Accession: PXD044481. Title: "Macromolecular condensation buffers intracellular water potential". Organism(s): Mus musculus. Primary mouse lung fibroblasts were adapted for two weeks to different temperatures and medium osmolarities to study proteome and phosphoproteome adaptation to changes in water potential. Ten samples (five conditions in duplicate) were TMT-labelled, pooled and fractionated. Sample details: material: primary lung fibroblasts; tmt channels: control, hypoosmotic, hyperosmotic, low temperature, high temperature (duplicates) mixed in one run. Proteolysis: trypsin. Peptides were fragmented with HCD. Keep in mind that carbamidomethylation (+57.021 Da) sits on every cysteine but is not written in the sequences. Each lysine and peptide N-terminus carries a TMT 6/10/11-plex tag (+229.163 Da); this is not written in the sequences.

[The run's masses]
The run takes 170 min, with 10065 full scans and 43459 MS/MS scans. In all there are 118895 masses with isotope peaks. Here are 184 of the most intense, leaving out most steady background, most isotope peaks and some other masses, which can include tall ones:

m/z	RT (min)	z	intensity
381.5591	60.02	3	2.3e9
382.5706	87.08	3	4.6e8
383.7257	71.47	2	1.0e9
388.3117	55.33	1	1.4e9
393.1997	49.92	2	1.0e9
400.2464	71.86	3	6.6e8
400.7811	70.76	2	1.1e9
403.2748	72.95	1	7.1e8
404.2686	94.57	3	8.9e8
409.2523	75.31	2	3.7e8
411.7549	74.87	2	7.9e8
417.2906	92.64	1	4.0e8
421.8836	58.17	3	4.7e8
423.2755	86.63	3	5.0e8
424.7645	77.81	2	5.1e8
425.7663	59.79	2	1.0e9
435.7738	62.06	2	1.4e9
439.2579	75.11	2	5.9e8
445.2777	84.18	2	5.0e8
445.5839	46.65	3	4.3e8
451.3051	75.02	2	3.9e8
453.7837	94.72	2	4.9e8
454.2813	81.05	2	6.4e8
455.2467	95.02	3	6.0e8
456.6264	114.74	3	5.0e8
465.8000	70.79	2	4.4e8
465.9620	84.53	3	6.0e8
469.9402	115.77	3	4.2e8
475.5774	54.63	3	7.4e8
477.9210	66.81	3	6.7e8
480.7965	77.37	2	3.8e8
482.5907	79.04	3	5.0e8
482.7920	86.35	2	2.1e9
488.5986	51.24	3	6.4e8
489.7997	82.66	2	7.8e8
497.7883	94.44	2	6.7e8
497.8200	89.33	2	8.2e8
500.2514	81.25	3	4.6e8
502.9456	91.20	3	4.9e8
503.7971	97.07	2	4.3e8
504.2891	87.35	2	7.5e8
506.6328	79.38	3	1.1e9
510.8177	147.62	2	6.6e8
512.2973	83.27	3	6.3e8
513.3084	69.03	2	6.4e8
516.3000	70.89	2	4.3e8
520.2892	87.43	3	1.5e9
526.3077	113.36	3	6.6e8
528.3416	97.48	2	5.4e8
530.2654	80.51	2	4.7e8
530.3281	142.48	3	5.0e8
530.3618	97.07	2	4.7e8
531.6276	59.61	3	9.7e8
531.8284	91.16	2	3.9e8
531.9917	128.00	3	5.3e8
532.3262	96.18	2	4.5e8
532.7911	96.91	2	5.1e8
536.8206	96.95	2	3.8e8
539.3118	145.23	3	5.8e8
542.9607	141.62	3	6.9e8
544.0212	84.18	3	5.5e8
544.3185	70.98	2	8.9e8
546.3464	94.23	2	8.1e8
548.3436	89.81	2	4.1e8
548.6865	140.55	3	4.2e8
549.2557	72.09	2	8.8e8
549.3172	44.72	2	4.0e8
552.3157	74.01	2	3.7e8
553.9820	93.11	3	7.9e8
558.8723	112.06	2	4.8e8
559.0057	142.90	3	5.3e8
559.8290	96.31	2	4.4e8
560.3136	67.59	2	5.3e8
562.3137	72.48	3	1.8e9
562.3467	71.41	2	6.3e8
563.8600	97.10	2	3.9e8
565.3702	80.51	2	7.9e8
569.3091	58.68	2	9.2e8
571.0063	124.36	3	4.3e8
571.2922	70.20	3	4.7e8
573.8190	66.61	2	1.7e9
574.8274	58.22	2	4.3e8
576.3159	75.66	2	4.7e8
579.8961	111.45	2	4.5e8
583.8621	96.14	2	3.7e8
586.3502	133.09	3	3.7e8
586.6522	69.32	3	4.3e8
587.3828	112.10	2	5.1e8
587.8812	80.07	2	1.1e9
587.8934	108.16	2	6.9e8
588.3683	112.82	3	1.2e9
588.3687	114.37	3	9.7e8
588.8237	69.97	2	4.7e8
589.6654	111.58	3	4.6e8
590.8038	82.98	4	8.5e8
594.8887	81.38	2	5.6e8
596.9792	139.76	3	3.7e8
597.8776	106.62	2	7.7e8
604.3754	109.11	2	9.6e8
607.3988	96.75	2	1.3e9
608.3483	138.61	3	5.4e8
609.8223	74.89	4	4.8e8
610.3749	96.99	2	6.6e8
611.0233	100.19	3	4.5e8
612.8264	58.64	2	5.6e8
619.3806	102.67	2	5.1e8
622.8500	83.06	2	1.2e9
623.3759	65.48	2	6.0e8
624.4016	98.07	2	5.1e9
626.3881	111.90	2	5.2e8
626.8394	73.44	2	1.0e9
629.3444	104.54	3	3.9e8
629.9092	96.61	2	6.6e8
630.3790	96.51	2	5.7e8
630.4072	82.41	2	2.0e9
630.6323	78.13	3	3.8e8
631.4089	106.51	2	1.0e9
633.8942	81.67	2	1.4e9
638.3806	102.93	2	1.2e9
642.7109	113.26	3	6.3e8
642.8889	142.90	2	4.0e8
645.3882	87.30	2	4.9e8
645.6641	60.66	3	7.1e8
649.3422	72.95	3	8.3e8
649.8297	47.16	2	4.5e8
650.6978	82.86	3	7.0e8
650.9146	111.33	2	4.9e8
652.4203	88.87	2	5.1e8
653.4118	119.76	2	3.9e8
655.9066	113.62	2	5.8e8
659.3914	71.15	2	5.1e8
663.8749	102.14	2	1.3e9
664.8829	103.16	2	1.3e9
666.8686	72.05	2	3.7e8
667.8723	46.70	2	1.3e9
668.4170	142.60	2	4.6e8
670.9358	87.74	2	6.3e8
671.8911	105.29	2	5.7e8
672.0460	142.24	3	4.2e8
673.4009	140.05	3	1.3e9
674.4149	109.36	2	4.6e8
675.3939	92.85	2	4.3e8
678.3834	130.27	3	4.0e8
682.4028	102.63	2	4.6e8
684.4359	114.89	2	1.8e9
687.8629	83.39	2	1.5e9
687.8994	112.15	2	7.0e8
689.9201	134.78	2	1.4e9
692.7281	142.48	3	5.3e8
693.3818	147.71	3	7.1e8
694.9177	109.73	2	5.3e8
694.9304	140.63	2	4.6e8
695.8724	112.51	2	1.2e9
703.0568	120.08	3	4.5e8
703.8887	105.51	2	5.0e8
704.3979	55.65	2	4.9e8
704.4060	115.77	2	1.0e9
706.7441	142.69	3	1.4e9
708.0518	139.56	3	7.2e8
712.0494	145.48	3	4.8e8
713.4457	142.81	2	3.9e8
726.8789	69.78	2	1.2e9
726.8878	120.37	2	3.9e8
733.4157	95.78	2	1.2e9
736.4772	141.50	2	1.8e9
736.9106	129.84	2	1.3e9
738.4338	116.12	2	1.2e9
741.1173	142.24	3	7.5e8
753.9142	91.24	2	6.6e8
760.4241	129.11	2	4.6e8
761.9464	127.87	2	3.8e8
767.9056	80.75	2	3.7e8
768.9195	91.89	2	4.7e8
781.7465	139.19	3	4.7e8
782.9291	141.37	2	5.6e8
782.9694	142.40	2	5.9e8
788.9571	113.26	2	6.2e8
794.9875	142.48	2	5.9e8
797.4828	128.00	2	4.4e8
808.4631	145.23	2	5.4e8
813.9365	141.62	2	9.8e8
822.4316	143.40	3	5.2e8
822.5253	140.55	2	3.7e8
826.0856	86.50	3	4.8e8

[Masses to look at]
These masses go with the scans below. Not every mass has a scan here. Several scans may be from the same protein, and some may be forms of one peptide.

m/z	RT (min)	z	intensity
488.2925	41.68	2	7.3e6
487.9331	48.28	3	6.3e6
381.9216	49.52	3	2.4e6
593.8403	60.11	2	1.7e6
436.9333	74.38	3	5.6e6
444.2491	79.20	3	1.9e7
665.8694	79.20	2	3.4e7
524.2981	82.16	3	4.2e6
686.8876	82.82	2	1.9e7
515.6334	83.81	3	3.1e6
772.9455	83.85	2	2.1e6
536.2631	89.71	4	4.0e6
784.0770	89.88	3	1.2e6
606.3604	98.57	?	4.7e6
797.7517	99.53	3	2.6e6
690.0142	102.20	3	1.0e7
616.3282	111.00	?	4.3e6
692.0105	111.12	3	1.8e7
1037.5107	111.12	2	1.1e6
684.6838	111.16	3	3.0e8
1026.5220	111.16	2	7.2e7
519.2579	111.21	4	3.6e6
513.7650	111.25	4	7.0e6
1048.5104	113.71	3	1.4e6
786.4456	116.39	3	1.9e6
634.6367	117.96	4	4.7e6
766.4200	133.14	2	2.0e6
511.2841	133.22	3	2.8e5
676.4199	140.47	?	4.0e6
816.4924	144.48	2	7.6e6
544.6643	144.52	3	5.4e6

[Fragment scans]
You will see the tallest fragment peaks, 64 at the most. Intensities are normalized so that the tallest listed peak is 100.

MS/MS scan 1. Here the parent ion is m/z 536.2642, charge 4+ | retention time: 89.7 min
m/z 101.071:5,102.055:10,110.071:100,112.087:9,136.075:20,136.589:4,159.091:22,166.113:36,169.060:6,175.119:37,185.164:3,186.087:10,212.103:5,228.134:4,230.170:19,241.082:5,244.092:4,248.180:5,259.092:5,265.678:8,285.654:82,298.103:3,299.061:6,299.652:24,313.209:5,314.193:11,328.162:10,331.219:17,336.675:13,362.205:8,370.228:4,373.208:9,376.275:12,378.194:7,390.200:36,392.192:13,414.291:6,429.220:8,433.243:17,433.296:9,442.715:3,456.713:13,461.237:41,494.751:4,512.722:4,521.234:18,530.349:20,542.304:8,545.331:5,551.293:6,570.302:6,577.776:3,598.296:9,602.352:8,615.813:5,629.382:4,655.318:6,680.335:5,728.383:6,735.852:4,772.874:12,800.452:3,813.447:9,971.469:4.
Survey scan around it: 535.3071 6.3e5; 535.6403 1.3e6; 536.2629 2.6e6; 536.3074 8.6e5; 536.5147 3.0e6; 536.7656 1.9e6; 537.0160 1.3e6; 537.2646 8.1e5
Plausible peptides:
1. CAHGQEELNEWLDRR | confident, 99%
Protein: Zinc finger CCCH type containing 7B (Zc3h7b, F8VPP8)
Matched peaks: 101.071 imm(Q); 102.055 imm(E); 110.071 imm(H); 112.087 imm(R-NH3); 159.091 imm(W); 166.113 y2^2; 175.119 y1; 186.087 int. GQ; 228.134 int. LN; 230.170 cleaved tag; 241.082 int. EE-H2O; 244.092 int. NE; 259.092 int. EE; 299.652 b3^2; 313.209 y2-H2O; 314.193 y2-NH3; 328.162 b4^2; 331.219 y2; 362.205 a1; 373.208 y5^2; 390.200 b1; 392.192 b5^2; 429.220 y3-NH3; 433.243 a2; 456.713 b6^2; 461.237 b2; 494.751 y7^2; 512.722 b7-NH3^2; 521.234 b7^2; 542.304 y4-NH3; 551.293 y8^2; 570.302 a3; 577.776 b8^2; 598.296 b3; 615.813 y9^2; 655.318 b4; 680.335 y10^2; 728.383 y5-NH3; 735.852 y11-NH3^2; 772.874 y12^2; 971.469 y7-NH3

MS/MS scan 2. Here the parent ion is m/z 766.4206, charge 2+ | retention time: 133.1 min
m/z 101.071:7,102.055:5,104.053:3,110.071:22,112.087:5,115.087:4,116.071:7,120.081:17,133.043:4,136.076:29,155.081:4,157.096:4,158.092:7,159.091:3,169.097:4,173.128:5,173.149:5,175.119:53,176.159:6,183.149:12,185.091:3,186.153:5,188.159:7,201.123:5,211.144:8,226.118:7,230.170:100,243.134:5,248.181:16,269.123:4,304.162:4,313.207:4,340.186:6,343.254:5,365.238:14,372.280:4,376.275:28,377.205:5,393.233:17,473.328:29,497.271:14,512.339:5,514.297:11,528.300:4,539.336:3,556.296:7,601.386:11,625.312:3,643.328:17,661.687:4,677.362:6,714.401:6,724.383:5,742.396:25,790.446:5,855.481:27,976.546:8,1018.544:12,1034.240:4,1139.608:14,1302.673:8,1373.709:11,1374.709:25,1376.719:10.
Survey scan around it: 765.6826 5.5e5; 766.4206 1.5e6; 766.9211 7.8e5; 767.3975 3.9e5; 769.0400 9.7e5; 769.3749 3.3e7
Plausible peptides:
1. YYSVLYPLER | confident, 99%
Protein: G-protein coupled receptor 176 (Gpr176, Q80WT4)
Matched peaks: 102.055 imm(E); 112.087 imm(R-NH3); 136.076 imm(Y); 158.092 y1-NH3; 175.119 y1; 230.170 cleaved tag; 304.162 y2; 340.186 int. PLE; 365.238 a1; 393.233 b1; 497.271 y4-NH3; 514.297 y4; 528.300 a2; 556.296 b2; 625.312 b3-H2O; 643.328 b3; 677.362 y5; 714.401 a4; 724.383 b4-H2O; 742.396 b4; 790.446 y6; 855.481 b5; 976.546 y8; 1018.544 b6; 1139.608 y9

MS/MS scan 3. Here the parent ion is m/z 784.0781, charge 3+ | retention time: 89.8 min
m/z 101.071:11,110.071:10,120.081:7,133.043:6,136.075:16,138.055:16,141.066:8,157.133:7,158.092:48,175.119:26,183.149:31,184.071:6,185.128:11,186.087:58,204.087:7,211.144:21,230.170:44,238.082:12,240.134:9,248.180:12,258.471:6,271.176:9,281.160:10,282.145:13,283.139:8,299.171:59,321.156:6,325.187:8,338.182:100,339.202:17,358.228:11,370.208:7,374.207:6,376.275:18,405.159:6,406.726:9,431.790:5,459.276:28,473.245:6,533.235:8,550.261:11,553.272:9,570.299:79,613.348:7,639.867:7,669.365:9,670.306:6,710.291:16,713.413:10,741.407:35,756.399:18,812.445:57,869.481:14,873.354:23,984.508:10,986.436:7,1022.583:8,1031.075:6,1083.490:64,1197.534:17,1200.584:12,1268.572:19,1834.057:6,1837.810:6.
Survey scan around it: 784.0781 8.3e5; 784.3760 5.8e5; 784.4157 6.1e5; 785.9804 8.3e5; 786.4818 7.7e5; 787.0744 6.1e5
Plausible peptides:
1. QTPGQAPLQSEDLSVPGPGSR | confident, 99%
Protein: DENN domain-containing protein 1B (Dennd1b, Q3U1T9)
Matched peaks: 101.071 imm(Q); 158.092 y1-NH3; 175.119 y1; 230.170 cleaved tag; 283.139 int. PGQ; 339.202 int. PLQ; 358.228 b1; 459.276 b2; 473.245 y5; 553.272 y6-NH3; 570.299 y6; 613.348 b4; 669.365 y7; 670.306 int. PLQSED; 713.413 a5; 741.407 b5; 756.399 y8; 812.445 b6; 869.481 y9; 984.508 y10; 1022.583 b8; 1200.584 y12

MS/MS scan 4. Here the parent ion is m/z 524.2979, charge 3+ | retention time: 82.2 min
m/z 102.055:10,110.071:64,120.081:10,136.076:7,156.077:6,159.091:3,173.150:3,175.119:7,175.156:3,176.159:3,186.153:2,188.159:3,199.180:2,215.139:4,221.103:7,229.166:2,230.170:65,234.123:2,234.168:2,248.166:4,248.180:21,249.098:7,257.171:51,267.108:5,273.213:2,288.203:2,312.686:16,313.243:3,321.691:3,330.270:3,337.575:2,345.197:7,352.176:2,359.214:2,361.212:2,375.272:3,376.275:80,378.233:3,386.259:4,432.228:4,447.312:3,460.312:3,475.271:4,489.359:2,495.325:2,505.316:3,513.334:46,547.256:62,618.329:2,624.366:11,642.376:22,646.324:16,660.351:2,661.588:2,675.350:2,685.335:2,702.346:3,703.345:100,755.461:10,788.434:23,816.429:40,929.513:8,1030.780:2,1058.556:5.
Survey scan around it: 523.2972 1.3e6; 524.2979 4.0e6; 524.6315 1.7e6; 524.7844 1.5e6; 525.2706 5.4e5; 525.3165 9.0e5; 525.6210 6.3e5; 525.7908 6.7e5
Plausible peptides:
1. DSDVGLLEHK | confident, 99%
Protein: ADP-ribosylation factor-like protein 13B (Arl13b, Q640N2)
Matched peaks: 102.055 imm(E); 110.071 imm(H); 230.170 cleaved tag; 249.098 int. EH-H2O; 257.171 y2^2; 267.108 int. EH; 312.686 y3-H2O^2; 321.691 y3^2; 345.197 b1; 376.275 y1; 378.233 y4^2; 432.228 b2; 495.325 y2-H2O; 513.334 y2; 547.256 b3; 618.329 a4; 624.366 y3-H2O; 642.376 y3; 646.324 b4; 675.350 a5; 685.335 b5-H2O; 703.345 b5; 755.461 y4; 788.434 a6; 816.429 b6; 929.513 b7; 1058.556 b8

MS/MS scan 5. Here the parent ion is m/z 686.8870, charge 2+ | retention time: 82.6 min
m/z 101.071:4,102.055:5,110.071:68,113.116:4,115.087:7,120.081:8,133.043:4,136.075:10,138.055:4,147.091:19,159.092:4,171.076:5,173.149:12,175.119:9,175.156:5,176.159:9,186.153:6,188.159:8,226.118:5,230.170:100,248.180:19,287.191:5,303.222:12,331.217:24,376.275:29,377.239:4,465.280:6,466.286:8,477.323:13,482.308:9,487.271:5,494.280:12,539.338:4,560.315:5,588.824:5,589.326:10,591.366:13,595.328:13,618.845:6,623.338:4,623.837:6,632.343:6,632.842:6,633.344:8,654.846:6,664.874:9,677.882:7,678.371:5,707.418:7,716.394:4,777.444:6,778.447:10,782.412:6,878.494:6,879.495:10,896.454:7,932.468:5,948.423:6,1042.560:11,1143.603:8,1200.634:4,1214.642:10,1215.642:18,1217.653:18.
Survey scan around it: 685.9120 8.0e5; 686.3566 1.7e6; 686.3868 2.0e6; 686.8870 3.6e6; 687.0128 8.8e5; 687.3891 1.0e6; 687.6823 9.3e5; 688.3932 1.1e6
Plausible peptides: unidentified

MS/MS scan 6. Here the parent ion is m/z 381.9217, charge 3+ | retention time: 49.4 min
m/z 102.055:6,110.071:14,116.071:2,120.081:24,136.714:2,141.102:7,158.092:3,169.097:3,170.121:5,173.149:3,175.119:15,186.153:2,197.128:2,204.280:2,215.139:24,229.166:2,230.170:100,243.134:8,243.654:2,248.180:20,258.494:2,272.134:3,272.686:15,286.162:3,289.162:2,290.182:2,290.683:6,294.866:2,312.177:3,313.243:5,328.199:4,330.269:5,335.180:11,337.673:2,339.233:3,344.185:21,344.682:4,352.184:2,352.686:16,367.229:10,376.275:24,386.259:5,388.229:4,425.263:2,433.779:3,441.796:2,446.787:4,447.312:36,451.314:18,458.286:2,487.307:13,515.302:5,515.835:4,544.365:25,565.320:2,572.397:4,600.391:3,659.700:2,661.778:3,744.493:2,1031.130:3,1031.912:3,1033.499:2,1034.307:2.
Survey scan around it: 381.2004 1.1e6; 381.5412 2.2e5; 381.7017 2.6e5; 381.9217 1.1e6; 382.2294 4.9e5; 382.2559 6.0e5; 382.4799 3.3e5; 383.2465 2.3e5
Plausible peptides: unassigned

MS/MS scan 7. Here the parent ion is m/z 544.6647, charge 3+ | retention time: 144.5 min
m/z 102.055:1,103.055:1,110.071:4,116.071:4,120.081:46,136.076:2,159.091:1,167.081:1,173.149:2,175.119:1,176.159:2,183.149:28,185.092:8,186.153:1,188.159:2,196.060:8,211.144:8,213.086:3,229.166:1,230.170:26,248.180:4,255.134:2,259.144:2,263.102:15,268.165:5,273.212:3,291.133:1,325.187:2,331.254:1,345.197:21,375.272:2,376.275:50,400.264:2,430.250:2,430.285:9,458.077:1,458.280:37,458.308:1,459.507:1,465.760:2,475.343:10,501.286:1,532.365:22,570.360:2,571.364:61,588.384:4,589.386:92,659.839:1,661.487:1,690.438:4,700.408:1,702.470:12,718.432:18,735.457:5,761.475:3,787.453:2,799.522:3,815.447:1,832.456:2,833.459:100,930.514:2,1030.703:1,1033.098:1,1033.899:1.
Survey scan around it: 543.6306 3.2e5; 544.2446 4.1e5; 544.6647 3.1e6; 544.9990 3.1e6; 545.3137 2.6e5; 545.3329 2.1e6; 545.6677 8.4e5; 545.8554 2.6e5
Plausible peptides:
1. DLLFDPLGGVK | confident, 99%
Protein: Zinc finger CCCH type containing 7B (Zc3h7b, F8VPP8)
Matched peaks: 120.081 imm(F); 183.149 int. PL-CO; 185.092 int. DP-CO; 211.144 int. PL; 213.086 int. DP; 230.170 cleaved tag; 263.102 int. FD; 268.165 int. PLG; 325.187 int. PLGG; 345.197 b1; 376.275 y1; 400.264 y6^2; 430.285 a2; 458.280 b2; 475.343 y2; 532.365 y3; 571.364 b3; 589.386 y4; 690.438 a4; 702.470 y5; 718.432 b4; 799.522 y6; 815.447 b5-H2O; 833.459 b5; 930.514 b6

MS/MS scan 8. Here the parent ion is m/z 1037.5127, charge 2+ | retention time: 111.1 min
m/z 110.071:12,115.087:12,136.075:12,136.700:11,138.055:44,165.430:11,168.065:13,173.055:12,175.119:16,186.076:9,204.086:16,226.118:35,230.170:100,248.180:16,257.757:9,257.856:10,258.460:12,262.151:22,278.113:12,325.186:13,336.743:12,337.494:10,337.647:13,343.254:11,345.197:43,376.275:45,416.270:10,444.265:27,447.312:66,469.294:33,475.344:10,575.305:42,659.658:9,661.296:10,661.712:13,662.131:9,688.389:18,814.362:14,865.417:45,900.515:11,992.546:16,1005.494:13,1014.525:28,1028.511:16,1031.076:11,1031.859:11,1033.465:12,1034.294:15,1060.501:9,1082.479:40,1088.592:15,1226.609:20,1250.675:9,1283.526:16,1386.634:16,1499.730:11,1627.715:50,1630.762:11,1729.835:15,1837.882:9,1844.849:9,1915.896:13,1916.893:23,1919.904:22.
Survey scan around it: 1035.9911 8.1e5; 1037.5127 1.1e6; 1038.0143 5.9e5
Plausible peptides:
1. DVMICPDTSLEDAK with a sodium ion in place of a proton (+21.982 Da) (unlocalised) | probable, 90%
Protein: Parkinson disease protein 7 homolog (Park7, Q99LX0)
Matched peaks: 230.170 cleaved tag; 345.197 b1; 376.275 y1; 416.270 a2; 444.265 b2; 447.312 y2; 575.305 b3; 688.389 b4; 865.417 y13^2; 992.546 y7; 1028.511 p-H2O^2; 1082.479 b7; 1226.609 y9; 1386.634 y10; 1499.730 y11; 1627.715 b12; 1630.762 y12; 1729.835 y13

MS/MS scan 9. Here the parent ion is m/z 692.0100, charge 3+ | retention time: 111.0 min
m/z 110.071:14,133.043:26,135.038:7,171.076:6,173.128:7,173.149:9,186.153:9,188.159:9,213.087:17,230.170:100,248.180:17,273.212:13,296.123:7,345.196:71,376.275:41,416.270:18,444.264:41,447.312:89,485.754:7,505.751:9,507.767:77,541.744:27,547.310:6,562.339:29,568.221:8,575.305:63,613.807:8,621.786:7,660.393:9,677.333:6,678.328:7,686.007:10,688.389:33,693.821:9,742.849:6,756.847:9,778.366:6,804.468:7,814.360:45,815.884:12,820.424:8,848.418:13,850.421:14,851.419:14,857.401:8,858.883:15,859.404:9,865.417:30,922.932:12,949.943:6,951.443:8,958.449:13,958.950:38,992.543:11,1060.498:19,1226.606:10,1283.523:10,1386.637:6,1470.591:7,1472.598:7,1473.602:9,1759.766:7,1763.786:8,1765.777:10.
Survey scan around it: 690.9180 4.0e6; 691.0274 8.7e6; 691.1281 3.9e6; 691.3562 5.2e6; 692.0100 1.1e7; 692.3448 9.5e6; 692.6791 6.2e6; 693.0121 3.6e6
The same neutral mass as scan 8, in a different charge state and at about the same time. The peaks in common include scan 8's b3, b4, y1, y2, y7, y9, y10 and y13^2.
Plausible peptides:
1. DVMICPDTSLEDAK with a sodium ion in place of a proton (+21.982 Da); the site is not settled | probable, 90%
Protein: Parkinson disease protein 7 homolog (Park7, Q99LX0)
Matched peaks: 133.043 imm(C(cam)); 230.170 cleaved tag; 345.196 b1; 376.275 y1; 416.270 a2; 444.264 b2; 447.312 y2; 547.310 a3; 562.339 y3; 575.305 b3; 613.807 y9^2; 660.393 a4; 686.007 p-H2O^3; 688.389 b4; 693.821 y10^2; 804.468 y5; 815.884 y12^2; 820.424 a5; 848.418 b5; 865.417 y13^2; 992.543 y7; 1226.606 y9; 1386.637 y10

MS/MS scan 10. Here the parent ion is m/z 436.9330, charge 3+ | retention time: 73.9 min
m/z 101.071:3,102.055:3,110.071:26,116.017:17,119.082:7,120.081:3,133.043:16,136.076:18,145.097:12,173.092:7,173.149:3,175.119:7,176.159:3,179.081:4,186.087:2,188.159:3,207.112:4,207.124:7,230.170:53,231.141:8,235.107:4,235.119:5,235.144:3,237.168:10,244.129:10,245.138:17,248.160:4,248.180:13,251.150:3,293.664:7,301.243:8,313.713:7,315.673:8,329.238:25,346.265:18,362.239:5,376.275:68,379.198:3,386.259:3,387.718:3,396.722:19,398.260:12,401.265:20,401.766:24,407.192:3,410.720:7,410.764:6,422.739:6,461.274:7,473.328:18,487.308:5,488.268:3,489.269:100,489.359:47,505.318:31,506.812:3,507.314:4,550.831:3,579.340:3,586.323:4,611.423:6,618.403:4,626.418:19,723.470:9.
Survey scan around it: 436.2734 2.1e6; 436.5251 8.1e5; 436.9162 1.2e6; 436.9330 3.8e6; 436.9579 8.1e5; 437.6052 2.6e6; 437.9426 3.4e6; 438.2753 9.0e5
Plausible peptides:
1. VCPPHLK | confident, 99%
Protein: Nuclear mitotic apparatus protein 1 (Numa1, E9Q7G0)
Matched peaks: 110.071 imm(H); 133.043 imm(C(cam)); 207.124 int. PH-CO; 230.170 cleaved tag; 235.119 int. PH; 251.150 int. HL; 301.243 a1; 313.713 y3^2; 329.238 b1; 362.239 y4^2; 376.275 y1; 410.720 b5^2; 410.764 y5^2; 461.274 a2; 489.269 b2; 489.359 y2; 586.323 b3; 626.418 y3; 723.470 y4

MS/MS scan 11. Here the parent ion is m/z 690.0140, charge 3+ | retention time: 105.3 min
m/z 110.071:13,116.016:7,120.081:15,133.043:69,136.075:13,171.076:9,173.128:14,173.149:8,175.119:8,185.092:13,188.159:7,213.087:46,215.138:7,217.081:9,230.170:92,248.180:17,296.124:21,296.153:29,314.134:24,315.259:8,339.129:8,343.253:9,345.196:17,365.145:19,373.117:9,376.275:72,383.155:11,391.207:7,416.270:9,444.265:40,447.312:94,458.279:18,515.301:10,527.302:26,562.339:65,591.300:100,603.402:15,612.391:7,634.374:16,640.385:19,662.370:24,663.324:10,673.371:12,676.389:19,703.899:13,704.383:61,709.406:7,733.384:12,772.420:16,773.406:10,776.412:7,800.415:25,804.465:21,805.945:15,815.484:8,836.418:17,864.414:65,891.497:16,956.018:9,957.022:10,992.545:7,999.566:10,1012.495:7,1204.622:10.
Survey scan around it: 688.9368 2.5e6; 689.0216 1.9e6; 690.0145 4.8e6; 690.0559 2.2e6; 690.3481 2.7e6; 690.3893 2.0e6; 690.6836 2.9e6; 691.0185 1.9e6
Relative to scan 9, this peptide measures about 5.99 Da lighter. Recurring here: that scan's b1, b2, y1, y2, y3, y5 and y7.
Plausible peptides:
1. DVM[+15.9949]ICPDTSLEDAK | confident, 99%
Protein: Parkinson disease protein 7 homolog (Park7, Q99LX0)
Matched peaks: 133.043 imm(C(cam)); 185.092 int. PD-CO; 213.087 int. PD; 217.081 int. DT; 230.170 cleaved tag; 296.124 int. PDT-H2O; 314.134 int. PDT; 345.196 b1; 373.117 int. CPD; 376.275 y1; 416.270 a2; 444.265 b2; 447.312 y2; 527.302 b3-CH4SO; 562.339 y3; 591.300 b3; 640.385 b4-CH4SO; 673.371 y4-H2O; 676.389 a4; 704.383 b4; 800.415 b5-CH4SO; 804.465 y5; 836.418 a5; 864.414 b5; 891.497 y6; 992.545 y7; 1012.495 b7-CH4SO; 1204.622 y9

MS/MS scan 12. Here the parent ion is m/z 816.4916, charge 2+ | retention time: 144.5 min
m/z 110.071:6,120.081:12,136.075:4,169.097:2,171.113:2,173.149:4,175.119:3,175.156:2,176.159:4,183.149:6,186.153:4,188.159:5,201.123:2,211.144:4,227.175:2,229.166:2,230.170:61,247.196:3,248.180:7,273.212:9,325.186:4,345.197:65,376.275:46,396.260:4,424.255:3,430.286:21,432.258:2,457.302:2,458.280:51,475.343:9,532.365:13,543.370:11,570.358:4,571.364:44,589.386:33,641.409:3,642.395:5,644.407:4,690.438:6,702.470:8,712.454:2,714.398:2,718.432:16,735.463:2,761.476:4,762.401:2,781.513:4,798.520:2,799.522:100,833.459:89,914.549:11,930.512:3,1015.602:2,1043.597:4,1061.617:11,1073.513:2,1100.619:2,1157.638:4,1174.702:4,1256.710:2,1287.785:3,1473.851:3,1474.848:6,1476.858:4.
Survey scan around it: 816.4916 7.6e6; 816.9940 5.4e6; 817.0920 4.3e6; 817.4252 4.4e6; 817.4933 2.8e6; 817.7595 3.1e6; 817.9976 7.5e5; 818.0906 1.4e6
The same neutral mass as scan 7, at another charge and at about the same time. Recurring here: scan 7's b5, b6, y1, y2, y3, y4, y5 and y6.
Plausible peptides:
1. DLLFDPLGGVK | confident, 99%
Protein: Zinc finger CCCH type containing 7B (Zc3h7b, F8VPP8)
Matched peaks: 120.081 imm(F); 171.113 int. LG; 183.149 int. PL-CO; 211.144 int. PL; 227.175 int. LL; 230.170 cleaved tag; 325.186 int. PLGG; 345.197 b1; 376.275 y1; 424.255 int. PLGGV; 430.286 a2; 458.280 b2; 475.343 y2; 532.365 y3; 543.370 a3; 571.364 b3; 589.386 y4; 690.438 a4; 702.470 y5; 718.432 b4; 799.522 y6; 833.459 b5; 914.549 y7; 930.512 b6; 1015.602 a7; 1043.597 b7; 1061.617 y8; 1100.619 b8; 1157.638 b9; 1174.702 y9; 1256.710 b10; 1287.785 y10

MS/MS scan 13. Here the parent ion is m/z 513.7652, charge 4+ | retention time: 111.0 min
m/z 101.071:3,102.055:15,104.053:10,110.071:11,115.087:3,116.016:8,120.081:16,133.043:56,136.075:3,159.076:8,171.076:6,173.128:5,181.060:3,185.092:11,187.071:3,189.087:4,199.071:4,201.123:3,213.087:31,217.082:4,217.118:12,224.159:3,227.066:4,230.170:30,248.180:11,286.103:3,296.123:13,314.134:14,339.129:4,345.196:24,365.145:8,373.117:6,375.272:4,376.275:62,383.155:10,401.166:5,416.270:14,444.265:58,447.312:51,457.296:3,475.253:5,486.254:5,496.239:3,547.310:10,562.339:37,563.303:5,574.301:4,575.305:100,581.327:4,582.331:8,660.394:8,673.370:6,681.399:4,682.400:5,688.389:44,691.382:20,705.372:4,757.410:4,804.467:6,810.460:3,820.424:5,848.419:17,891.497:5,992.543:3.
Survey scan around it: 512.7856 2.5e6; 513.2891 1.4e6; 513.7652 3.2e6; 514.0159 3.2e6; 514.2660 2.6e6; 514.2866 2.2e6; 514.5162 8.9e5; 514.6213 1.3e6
Compared with scan 11, the neutral mass is about 15.99 Da lighter. Shared peaks include that scan's b1, b2, y1, y2, y3, y5, y6 and y7. Shifted by that mass: that scan's b3 to 575.305, b4 to 688.389, b5 to 848.419.
Plausible peptides:
1. DVMICPDTSLEDAK | confident, 99%
Protein: Parkinson disease protein 7 homolog (Park7, Q99LX0)
Matched peaks: 102.055 imm(E); 104.053 imm(M); 133.043 imm(C(cam)); 159.076 int. DA-CO; 171.076 int. TS-H2O; 173.128 int. SL-CO; 185.092 int. PD-CO; 187.071 int. DA; 189.087 int. TS; 199.071 int. DT-H2O; 201.123 int. SL; 213.087 int. PD; 217.082 int. DT; 224.159 y2^2; 230.170 cleaved tag; 296.123 int. PDT-H2O; 314.134 int. PDT; 345.196 b1; 373.117 int. CPD; 376.275 y1; 401.166 int. PDTS; 416.270 a2; 444.265 b2; 447.312 y2; 547.310 a3; 562.339 y3; 575.305 b3; 660.394 a4; 673.370 y4-H2O; 688.389 b4; 691.382 y4; 804.467 y5; 820.424 a5; 848.419 b5; 891.497 y6; 992.543 y7

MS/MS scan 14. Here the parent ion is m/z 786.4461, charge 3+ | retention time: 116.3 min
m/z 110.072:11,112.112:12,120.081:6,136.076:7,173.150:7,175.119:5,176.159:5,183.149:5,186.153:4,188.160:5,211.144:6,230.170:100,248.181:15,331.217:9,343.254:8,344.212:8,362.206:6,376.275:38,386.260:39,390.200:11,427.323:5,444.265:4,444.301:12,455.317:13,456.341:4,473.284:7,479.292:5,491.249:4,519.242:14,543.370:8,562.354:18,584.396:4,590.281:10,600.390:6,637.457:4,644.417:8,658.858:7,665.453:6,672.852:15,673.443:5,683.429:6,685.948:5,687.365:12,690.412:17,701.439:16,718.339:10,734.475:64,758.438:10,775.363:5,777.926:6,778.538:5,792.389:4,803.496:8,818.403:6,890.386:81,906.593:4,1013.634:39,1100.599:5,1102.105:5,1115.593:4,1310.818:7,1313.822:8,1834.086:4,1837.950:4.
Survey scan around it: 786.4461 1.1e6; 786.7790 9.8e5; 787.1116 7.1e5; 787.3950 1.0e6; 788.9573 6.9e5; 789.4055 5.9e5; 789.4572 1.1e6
Plausible peptides:
1. CEAQGDPKPLIQWK | confident, 99%
Protein: Inactive tyrosine-protein kinase 7 (Ptk7, Q8BKG3)
Matched peaks: 183.149 int. PL-CO; 211.144 int. PL; 230.170 cleaved tag; 362.206 a1; 376.275 y1; 390.200 b1; 427.323 int. PK-CO; 455.317 int. PK; 491.249 a2; 519.242 b2; 562.354 y2; 590.281 b3; 665.453 int. PKPL; 672.852 b8^2; 685.948 y7^2; 690.412 y3; 718.339 b4; 734.475 y8^2; 775.363 b5; 777.926 b10^2; 778.538 int. PKPLI; 803.496 y4; 890.386 b6; 906.593 int. PKPLIQ; 1013.634 y6

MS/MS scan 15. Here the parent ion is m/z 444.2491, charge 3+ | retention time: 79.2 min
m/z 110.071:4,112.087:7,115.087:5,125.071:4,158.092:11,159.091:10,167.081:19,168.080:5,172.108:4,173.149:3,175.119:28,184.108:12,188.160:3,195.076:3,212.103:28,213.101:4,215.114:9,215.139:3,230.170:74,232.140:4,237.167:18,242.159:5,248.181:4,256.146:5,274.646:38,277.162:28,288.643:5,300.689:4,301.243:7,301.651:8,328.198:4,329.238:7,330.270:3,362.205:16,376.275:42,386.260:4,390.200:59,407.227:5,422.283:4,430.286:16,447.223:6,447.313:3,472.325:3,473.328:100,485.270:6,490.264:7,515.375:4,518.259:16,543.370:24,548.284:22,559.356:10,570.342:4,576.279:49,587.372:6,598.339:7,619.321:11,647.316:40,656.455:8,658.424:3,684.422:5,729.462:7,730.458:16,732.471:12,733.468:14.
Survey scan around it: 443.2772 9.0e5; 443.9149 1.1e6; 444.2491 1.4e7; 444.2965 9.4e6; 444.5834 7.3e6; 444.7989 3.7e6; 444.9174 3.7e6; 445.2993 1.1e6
Plausible peptides:
1. CWAPNPK | confident, 99%
Protein: Inactive tyrosine-protein kinase 7 (Ptk7, Q8BKG3)
Matched peaks: 159.091 imm(W); 184.108 int. PN-CO; 212.103 int. PN; 230.170 cleaved tag; 237.167 y2^2; 362.205 a1; 376.275 y1; 390.200 b1; 473.328 y2; 548.284 a2; 570.342 y3-NH3; 576.279 b2; 587.372 y3; 619.321 a3; 647.316 b3; 684.422 y4

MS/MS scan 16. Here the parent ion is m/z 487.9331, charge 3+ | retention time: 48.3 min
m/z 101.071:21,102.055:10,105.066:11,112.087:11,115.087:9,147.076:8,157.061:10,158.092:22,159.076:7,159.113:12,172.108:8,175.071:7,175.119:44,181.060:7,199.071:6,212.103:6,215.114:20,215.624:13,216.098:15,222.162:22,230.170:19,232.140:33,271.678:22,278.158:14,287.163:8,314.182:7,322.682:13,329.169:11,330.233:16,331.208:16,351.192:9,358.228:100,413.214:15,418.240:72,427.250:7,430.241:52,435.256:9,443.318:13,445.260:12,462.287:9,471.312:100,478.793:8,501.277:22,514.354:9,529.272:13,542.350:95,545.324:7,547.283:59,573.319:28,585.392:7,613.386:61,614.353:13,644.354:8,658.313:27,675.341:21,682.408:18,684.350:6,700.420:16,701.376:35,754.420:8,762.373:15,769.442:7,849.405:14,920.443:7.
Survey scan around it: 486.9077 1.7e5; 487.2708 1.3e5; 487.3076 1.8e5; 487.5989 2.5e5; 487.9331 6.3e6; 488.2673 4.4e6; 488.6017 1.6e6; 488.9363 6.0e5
Plausible peptides:
1. QIAASSQESVGR | confident, 99%
Protein: Delta-1-pyrroline-5-carboxylate synthase (Aldh18a1, Q9Z110)
Matched peaks: 101.071 imm(Q); 102.055 imm(E); 112.087 imm(R-NH3); 147.076 int. SS-CO; 157.061 int. SS-H2O; 158.092 y1-NH3; 159.076 int. AS; 175.071 int. SS; 175.119 y1; 215.114 y2-NH3; 216.098 int. SQ; 230.170 cleaved tag; 232.140 y2; 314.182 y3-NH3; 329.169 y6-H2O^2; 330.233 a1; 331.208 y3; 358.228 b1; 418.240 y4; 443.318 a2; 471.312 b2; 514.354 a3; 529.272 y5-H2O; 542.350 b3; 547.283 y5; 585.392 a4; 613.386 b4; 658.313 y6-NH3; 675.341 y6; 682.408 b5-H2O; 700.420 b5; 762.373 y7; 769.442 b6-H2O; 849.405 y8; 920.443 y9

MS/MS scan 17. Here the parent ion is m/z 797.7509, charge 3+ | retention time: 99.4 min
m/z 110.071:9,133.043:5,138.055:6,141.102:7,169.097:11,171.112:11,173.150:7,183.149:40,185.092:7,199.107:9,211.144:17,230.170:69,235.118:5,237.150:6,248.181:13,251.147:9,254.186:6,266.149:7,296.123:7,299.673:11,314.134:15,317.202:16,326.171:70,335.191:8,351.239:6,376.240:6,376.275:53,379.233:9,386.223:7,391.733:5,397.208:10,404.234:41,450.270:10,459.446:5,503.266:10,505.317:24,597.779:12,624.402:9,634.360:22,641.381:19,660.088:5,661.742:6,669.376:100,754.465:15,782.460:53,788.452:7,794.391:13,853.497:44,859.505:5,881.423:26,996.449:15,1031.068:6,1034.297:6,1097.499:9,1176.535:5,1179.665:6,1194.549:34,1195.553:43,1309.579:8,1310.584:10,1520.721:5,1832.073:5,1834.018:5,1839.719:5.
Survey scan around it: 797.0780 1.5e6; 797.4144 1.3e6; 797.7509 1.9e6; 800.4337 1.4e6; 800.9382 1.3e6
Plausible peptides: no peptide assigned

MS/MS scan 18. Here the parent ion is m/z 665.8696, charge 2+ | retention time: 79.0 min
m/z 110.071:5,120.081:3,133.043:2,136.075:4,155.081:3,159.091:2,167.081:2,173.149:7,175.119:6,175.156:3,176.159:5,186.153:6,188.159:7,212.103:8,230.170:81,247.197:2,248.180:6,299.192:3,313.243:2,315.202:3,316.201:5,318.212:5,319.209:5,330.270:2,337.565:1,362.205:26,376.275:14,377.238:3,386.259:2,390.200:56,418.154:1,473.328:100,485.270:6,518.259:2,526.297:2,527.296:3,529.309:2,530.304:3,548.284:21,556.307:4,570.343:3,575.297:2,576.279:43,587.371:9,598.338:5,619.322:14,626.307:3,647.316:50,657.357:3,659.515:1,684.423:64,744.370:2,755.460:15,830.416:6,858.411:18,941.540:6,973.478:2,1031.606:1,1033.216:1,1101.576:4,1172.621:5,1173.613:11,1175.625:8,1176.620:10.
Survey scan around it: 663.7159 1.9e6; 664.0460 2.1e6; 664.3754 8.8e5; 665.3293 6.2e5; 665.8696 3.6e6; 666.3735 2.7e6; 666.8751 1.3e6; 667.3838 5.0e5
Same neutral mass as scan 15, at another charge and at about the same time. Shared peaks include scan 15's b1, b2, b3, y1, y2, y3 and y4.
Plausible peptides:
1. CWAPNPK | confident, 99%
Protein: Inactive tyrosine-protein kinase 7 (Ptk7, Q8BKG3)
Matched peaks: 133.043 imm(C(cam)); 159.091 imm(W); 212.103 int. PN; 230.170 cleaved tag; 362.205 a1; 376.275 y1; 390.200 b1; 473.328 y2; 548.284 a2; 570.343 y3-NH3; 576.279 b2; 587.371 y3; 619.322 a3; 647.316 b3; 657.357 p-NH3^2; 684.423 y4; 744.370 b4; 755.460 y5; 830.416 a5; 858.411 b5; 941.540 y6

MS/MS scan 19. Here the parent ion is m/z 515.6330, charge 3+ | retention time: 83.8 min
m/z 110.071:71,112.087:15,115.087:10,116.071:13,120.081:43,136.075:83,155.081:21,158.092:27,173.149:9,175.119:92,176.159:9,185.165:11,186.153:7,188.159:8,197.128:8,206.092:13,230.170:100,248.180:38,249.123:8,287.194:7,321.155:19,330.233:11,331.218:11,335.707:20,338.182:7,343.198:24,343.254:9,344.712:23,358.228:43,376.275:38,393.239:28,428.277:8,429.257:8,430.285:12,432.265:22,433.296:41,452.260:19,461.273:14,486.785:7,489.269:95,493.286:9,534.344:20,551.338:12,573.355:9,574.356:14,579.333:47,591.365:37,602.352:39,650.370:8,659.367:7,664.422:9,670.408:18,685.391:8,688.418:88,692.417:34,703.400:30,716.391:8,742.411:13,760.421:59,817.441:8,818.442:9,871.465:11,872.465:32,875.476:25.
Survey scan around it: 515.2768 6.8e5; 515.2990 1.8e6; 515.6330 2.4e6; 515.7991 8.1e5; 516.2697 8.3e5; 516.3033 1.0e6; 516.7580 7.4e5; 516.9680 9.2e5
Plausible peptides:
1. GAMLTGPPGTGK | confident, 99%
Protein: Mitochondrial inner membrane m-AAA protease component AFG3L1 (Afg3l1, Q920A7)
Matched peaks: 155.081 int. GP; 230.170 cleaved tag; 287.194 b1; 330.233 a2; 335.707 y5-H2O^2; 344.712 y5^2; 358.228 b2; 376.275 y1; 393.239 y6^2; 433.296 y2; 461.273 a3; 489.269 b3; 534.344 y3; 573.355 y4-H2O; 574.356 a4; 591.365 y4; 602.352 b4; 670.408 y5-H2O; 685.391 b5-H2O; 688.418 y5; 703.400 b5; 742.411 b6-H2O; 760.421 b6

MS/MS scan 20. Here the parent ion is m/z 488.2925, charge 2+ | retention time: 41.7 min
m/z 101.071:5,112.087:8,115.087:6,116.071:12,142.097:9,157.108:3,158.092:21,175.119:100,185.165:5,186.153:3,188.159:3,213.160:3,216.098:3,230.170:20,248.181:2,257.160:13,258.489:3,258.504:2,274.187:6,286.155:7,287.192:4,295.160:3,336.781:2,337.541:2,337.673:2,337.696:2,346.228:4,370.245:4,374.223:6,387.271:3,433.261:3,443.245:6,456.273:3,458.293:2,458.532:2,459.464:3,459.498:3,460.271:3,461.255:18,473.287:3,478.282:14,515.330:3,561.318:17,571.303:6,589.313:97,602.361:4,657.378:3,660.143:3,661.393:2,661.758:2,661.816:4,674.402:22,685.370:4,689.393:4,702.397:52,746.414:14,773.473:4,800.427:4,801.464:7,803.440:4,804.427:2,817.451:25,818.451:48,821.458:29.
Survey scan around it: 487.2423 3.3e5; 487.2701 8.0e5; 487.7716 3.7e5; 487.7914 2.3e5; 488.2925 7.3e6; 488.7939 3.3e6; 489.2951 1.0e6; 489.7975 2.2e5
Plausible peptides:
1. GSSQLVR | confident, 99%
Protein: Delta-1-pyrroline-5-carboxylate synthase (Aldh18a1, Q9Z110)
Matched peaks: 101.071 imm(Q); 112.087 imm(R-NH3); 157.108 y1-H2O; 158.092 y1-NH3; 175.119 y1; 185.165 int. LV-CO; 213.160 int. LV; 216.098 int. SQ; 230.170 cleaved tag; 257.160 y2-NH3; 274.187 y2; 287.192 b1; 346.228 a2; 370.245 y3-NH3; 374.223 b2; 387.271 y3; 433.261 a3; 443.245 b3-H2O; 461.255 b3; 515.330 y4; 561.318 a4; 571.303 b4-H2O; 589.313 b4; 602.361 y5; 674.402 a5; 685.370 b5-NH3; 689.393 y6; 702.397 b5; 773.473 a6; 801.464 b6

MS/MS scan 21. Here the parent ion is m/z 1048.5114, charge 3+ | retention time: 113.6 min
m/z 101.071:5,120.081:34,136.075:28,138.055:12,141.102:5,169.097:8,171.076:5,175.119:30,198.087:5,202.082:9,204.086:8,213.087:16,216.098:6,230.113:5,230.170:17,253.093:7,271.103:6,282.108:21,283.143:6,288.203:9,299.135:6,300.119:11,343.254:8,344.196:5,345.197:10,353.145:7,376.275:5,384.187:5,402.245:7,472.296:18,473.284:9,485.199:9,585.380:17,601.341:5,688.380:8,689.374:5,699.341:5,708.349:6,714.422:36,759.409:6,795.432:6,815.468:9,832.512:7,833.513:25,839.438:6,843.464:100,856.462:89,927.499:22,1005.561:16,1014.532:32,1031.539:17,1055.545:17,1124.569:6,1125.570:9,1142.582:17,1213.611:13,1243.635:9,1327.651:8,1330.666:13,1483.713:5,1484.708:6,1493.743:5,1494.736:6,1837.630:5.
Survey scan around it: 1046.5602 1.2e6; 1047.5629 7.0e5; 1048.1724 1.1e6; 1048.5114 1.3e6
Plausible peptides:
1. LELEEPDSANSSFYSTQSAPASQANLR as its M+2 isotope | confident, 99%
Protein: Nuclear mitotic apparatus protein 1 (Numa1, E9Q7G0)
Matched peaks: 101.071 imm(Q); 120.081 imm(F); 136.075 imm(Y); 141.102 int. AP-CO; 169.097 int. AP; 175.119 y1; 198.087 int. QS-H2O; 202.082 int. NS; 213.087 int. PD; 216.098 int. QS; 230.113 int. TQ; 230.170 cleaved tag; 282.108 int. PDS-H2O; 288.203 y2; 300.119 int. PDS; 343.254 b1; 384.187 int. QSAP; 402.245 y3; 472.296 b2; 473.284 y4; 485.199 int. SSFY; 585.380 b3; 601.341 y5; 688.380 y6; 714.422 b4; 759.409 y7; 815.468 a5; 839.438 y8-NH3; 843.464 b5; 856.462 y8; 927.499 y9; 1014.532 y10; 1055.545 b7; 1124.569 b8-H2O; 1125.570 y11-NH3; 1142.582 b8; 1213.611 b9; 1243.635 y12; 1327.651 b10; 1330.666 y13; 1483.713 b12-H2O; 1484.708 b12-H2O isotope; 1493.743 y14; 1494.736 y14 isotope

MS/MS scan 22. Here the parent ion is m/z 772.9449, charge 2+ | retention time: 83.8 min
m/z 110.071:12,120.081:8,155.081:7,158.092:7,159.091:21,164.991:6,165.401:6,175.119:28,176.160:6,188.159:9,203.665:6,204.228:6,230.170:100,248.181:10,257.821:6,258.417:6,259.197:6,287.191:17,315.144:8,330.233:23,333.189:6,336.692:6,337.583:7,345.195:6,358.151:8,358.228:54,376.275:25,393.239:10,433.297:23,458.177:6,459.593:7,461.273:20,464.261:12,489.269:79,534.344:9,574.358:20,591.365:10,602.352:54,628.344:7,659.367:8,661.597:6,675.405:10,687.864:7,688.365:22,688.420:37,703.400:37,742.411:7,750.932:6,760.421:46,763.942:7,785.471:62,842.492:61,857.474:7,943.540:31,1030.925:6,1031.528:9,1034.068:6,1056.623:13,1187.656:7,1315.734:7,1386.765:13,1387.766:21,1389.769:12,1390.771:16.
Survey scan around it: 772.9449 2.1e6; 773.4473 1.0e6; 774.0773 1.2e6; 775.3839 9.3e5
The same neutral mass as scan 19, in a different charge state and at about the same time. The peaks in common include scan 19's b5, b6, y1, y2, y3, y4, y5 and y6^2.
Plausible peptides:
1. GAMLTGPPGTGK | confident, 99%
Protein: Mitochondrial inner membrane m-AAA protease component AFG3L1 (Afg3l1, Q920A7)
Matched peaks: 155.081 int. GP; 230.170 cleaved tag; 259.197 a1; 287.191 b1; 330.233 a2; 358.228 b2; 376.275 y1; 393.239 y6^2; 433.297 y2; 461.273 a3; 489.269 b3; 534.344 y3; 574.358 a4; 591.365 y4; 602.352 b4; 675.405 a5; 688.420 y5; 703.400 b5; 742.411 b6-H2O; 760.421 b6; 763.942 p-H2O^2; 785.471 y6; 842.492 y7; 857.474 b7; 943.540 y8; 1056.623 y9; 1187.656 y10

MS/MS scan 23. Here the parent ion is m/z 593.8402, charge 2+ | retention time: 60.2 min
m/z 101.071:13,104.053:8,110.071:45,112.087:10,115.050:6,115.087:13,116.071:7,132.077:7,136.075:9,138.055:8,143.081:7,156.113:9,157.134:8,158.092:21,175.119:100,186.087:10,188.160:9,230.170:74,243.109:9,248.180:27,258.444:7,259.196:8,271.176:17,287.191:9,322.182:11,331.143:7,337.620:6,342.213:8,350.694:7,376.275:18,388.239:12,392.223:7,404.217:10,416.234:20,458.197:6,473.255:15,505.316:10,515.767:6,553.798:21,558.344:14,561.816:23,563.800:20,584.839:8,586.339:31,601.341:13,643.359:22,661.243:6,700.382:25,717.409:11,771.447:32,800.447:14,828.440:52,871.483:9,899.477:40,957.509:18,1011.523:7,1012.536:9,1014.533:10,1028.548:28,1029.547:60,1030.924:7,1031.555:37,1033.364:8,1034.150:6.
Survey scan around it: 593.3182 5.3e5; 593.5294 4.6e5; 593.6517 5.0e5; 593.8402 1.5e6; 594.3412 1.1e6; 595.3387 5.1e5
Plausible peptides:
1. GEGLGGQALR | confident, 99%
Protein: Pericentrin (Pcnt, P48725)
Matched peaks: 101.071 imm(Q); 112.087 imm(R-NH3); 158.092 y1-NH3; 175.119 y1; 230.170 cleaved tag; 243.109 int. GGQ; 259.196 a1; 271.176 y2-NH3; 287.191 b1; 342.213 y3-NH3; 388.239 a2; 416.234 b2; 473.255 b3; 558.344 a4; 584.839 p-H2O^2; 586.339 b4; 601.341 y6; 643.359 b5; 700.382 b6; 771.447 y8; 800.447 a7; 828.440 b7; 871.483 a8; 899.477 b8

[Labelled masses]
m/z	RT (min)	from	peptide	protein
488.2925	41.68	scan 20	GSSQLVR	Aldh18a1
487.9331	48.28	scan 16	QIAASSQESVGR	Aldh18a1
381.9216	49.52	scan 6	unlabelled	-
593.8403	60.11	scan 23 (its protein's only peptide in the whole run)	GEGLGGQALR	Pcnt (rests on one peptide)
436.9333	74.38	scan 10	VCPPHLK	Numa1
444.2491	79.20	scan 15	CWAPNPK	Ptk7
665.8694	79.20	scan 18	CWAPNPK	Ptk7
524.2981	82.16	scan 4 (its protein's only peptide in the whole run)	DSDVGLLEHK	Arl13b (rests on one peptide)
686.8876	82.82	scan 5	unlabelled	-
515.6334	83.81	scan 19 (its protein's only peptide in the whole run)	GAMLTGPPGTGK	Afg3l1 (rests on one peptide)
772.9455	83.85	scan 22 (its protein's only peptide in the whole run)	GAMLTGPPGTGK	Afg3l1 (rests on one peptide)
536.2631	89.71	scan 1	CAHGQEELNEWLDRR	Zc3h7b
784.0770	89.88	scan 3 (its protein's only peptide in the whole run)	QTPGQAPLQSEDLSVPGPGSR	Dennd1b (rests on one peptide)
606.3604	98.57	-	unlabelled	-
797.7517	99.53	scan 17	unlabelled	-
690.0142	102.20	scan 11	DVM[+15.9949]ICPDTSLEDAK	Park7
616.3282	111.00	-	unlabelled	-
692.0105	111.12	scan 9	DVMICPDTSLEDAK with a sodium ion in place of a proton (+21.982 Da) (unlocalised)	Park7
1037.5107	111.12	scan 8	DVMICPDTSLEDAK plus a sodium ion in place of a proton (+21.982 Da), site not determined	Park7
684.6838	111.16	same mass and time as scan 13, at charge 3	DVMICPDTSLEDAK	Park7
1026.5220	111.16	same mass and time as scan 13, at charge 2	DVMICPDTSLEDAK	Park7
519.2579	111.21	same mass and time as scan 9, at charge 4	DVMICPDTSLEDAK + a sodium ion in place of a proton (+21.982 Da) (site open)	Park7
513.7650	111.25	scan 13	DVMICPDTSLEDAK	Park7
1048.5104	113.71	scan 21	LELEEPDSANSSFYSTQSAPASQANLR as its M+2 isotope	Numa1
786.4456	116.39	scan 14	CEAQGDPKPLIQWK	Ptk7
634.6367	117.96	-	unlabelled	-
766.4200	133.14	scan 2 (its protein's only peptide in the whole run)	YYSVLYPLER	Gpr176 (rests on one peptide)
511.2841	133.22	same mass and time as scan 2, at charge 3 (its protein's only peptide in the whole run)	YYSVLYPLER	Gpr176 (rests on one peptide)
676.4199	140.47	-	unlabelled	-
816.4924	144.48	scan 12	DLLFDPLGGVK	Zc3h7b
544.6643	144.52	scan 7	DLLFDPLGGVK	Zc3h7b

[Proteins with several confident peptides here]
- Scans 1, 7 and 12: 2 peptides of Zinc finger CCCH type containing 7B (Zc3h7b, F8VPP8). These scans cover residues 524-534 and 910-924 of its 982 residues.
- Scans 10 and 21: 2 peptides of Nuclear mitotic apparatus protein 1 (Numa1, E9Q7G0). These scans cover residues 1805-1831 and 1911-1917 of its 2094 residues.
- Scans 14, 15 and 18: 2 peptides of Inactive tyrosine-protein kinase 7 (Ptk7, Q8BKG3). These scans cover residues 605-618 and 1035-1041 of its 1062 residues.
- Scans 16 and 20: 2 peptides of Delta-1-pyrroline-5-carboxylate synthase (Aldh18a1, Q9Z110). These scans cover residues 442-453 and 559-565 of its 795 residues.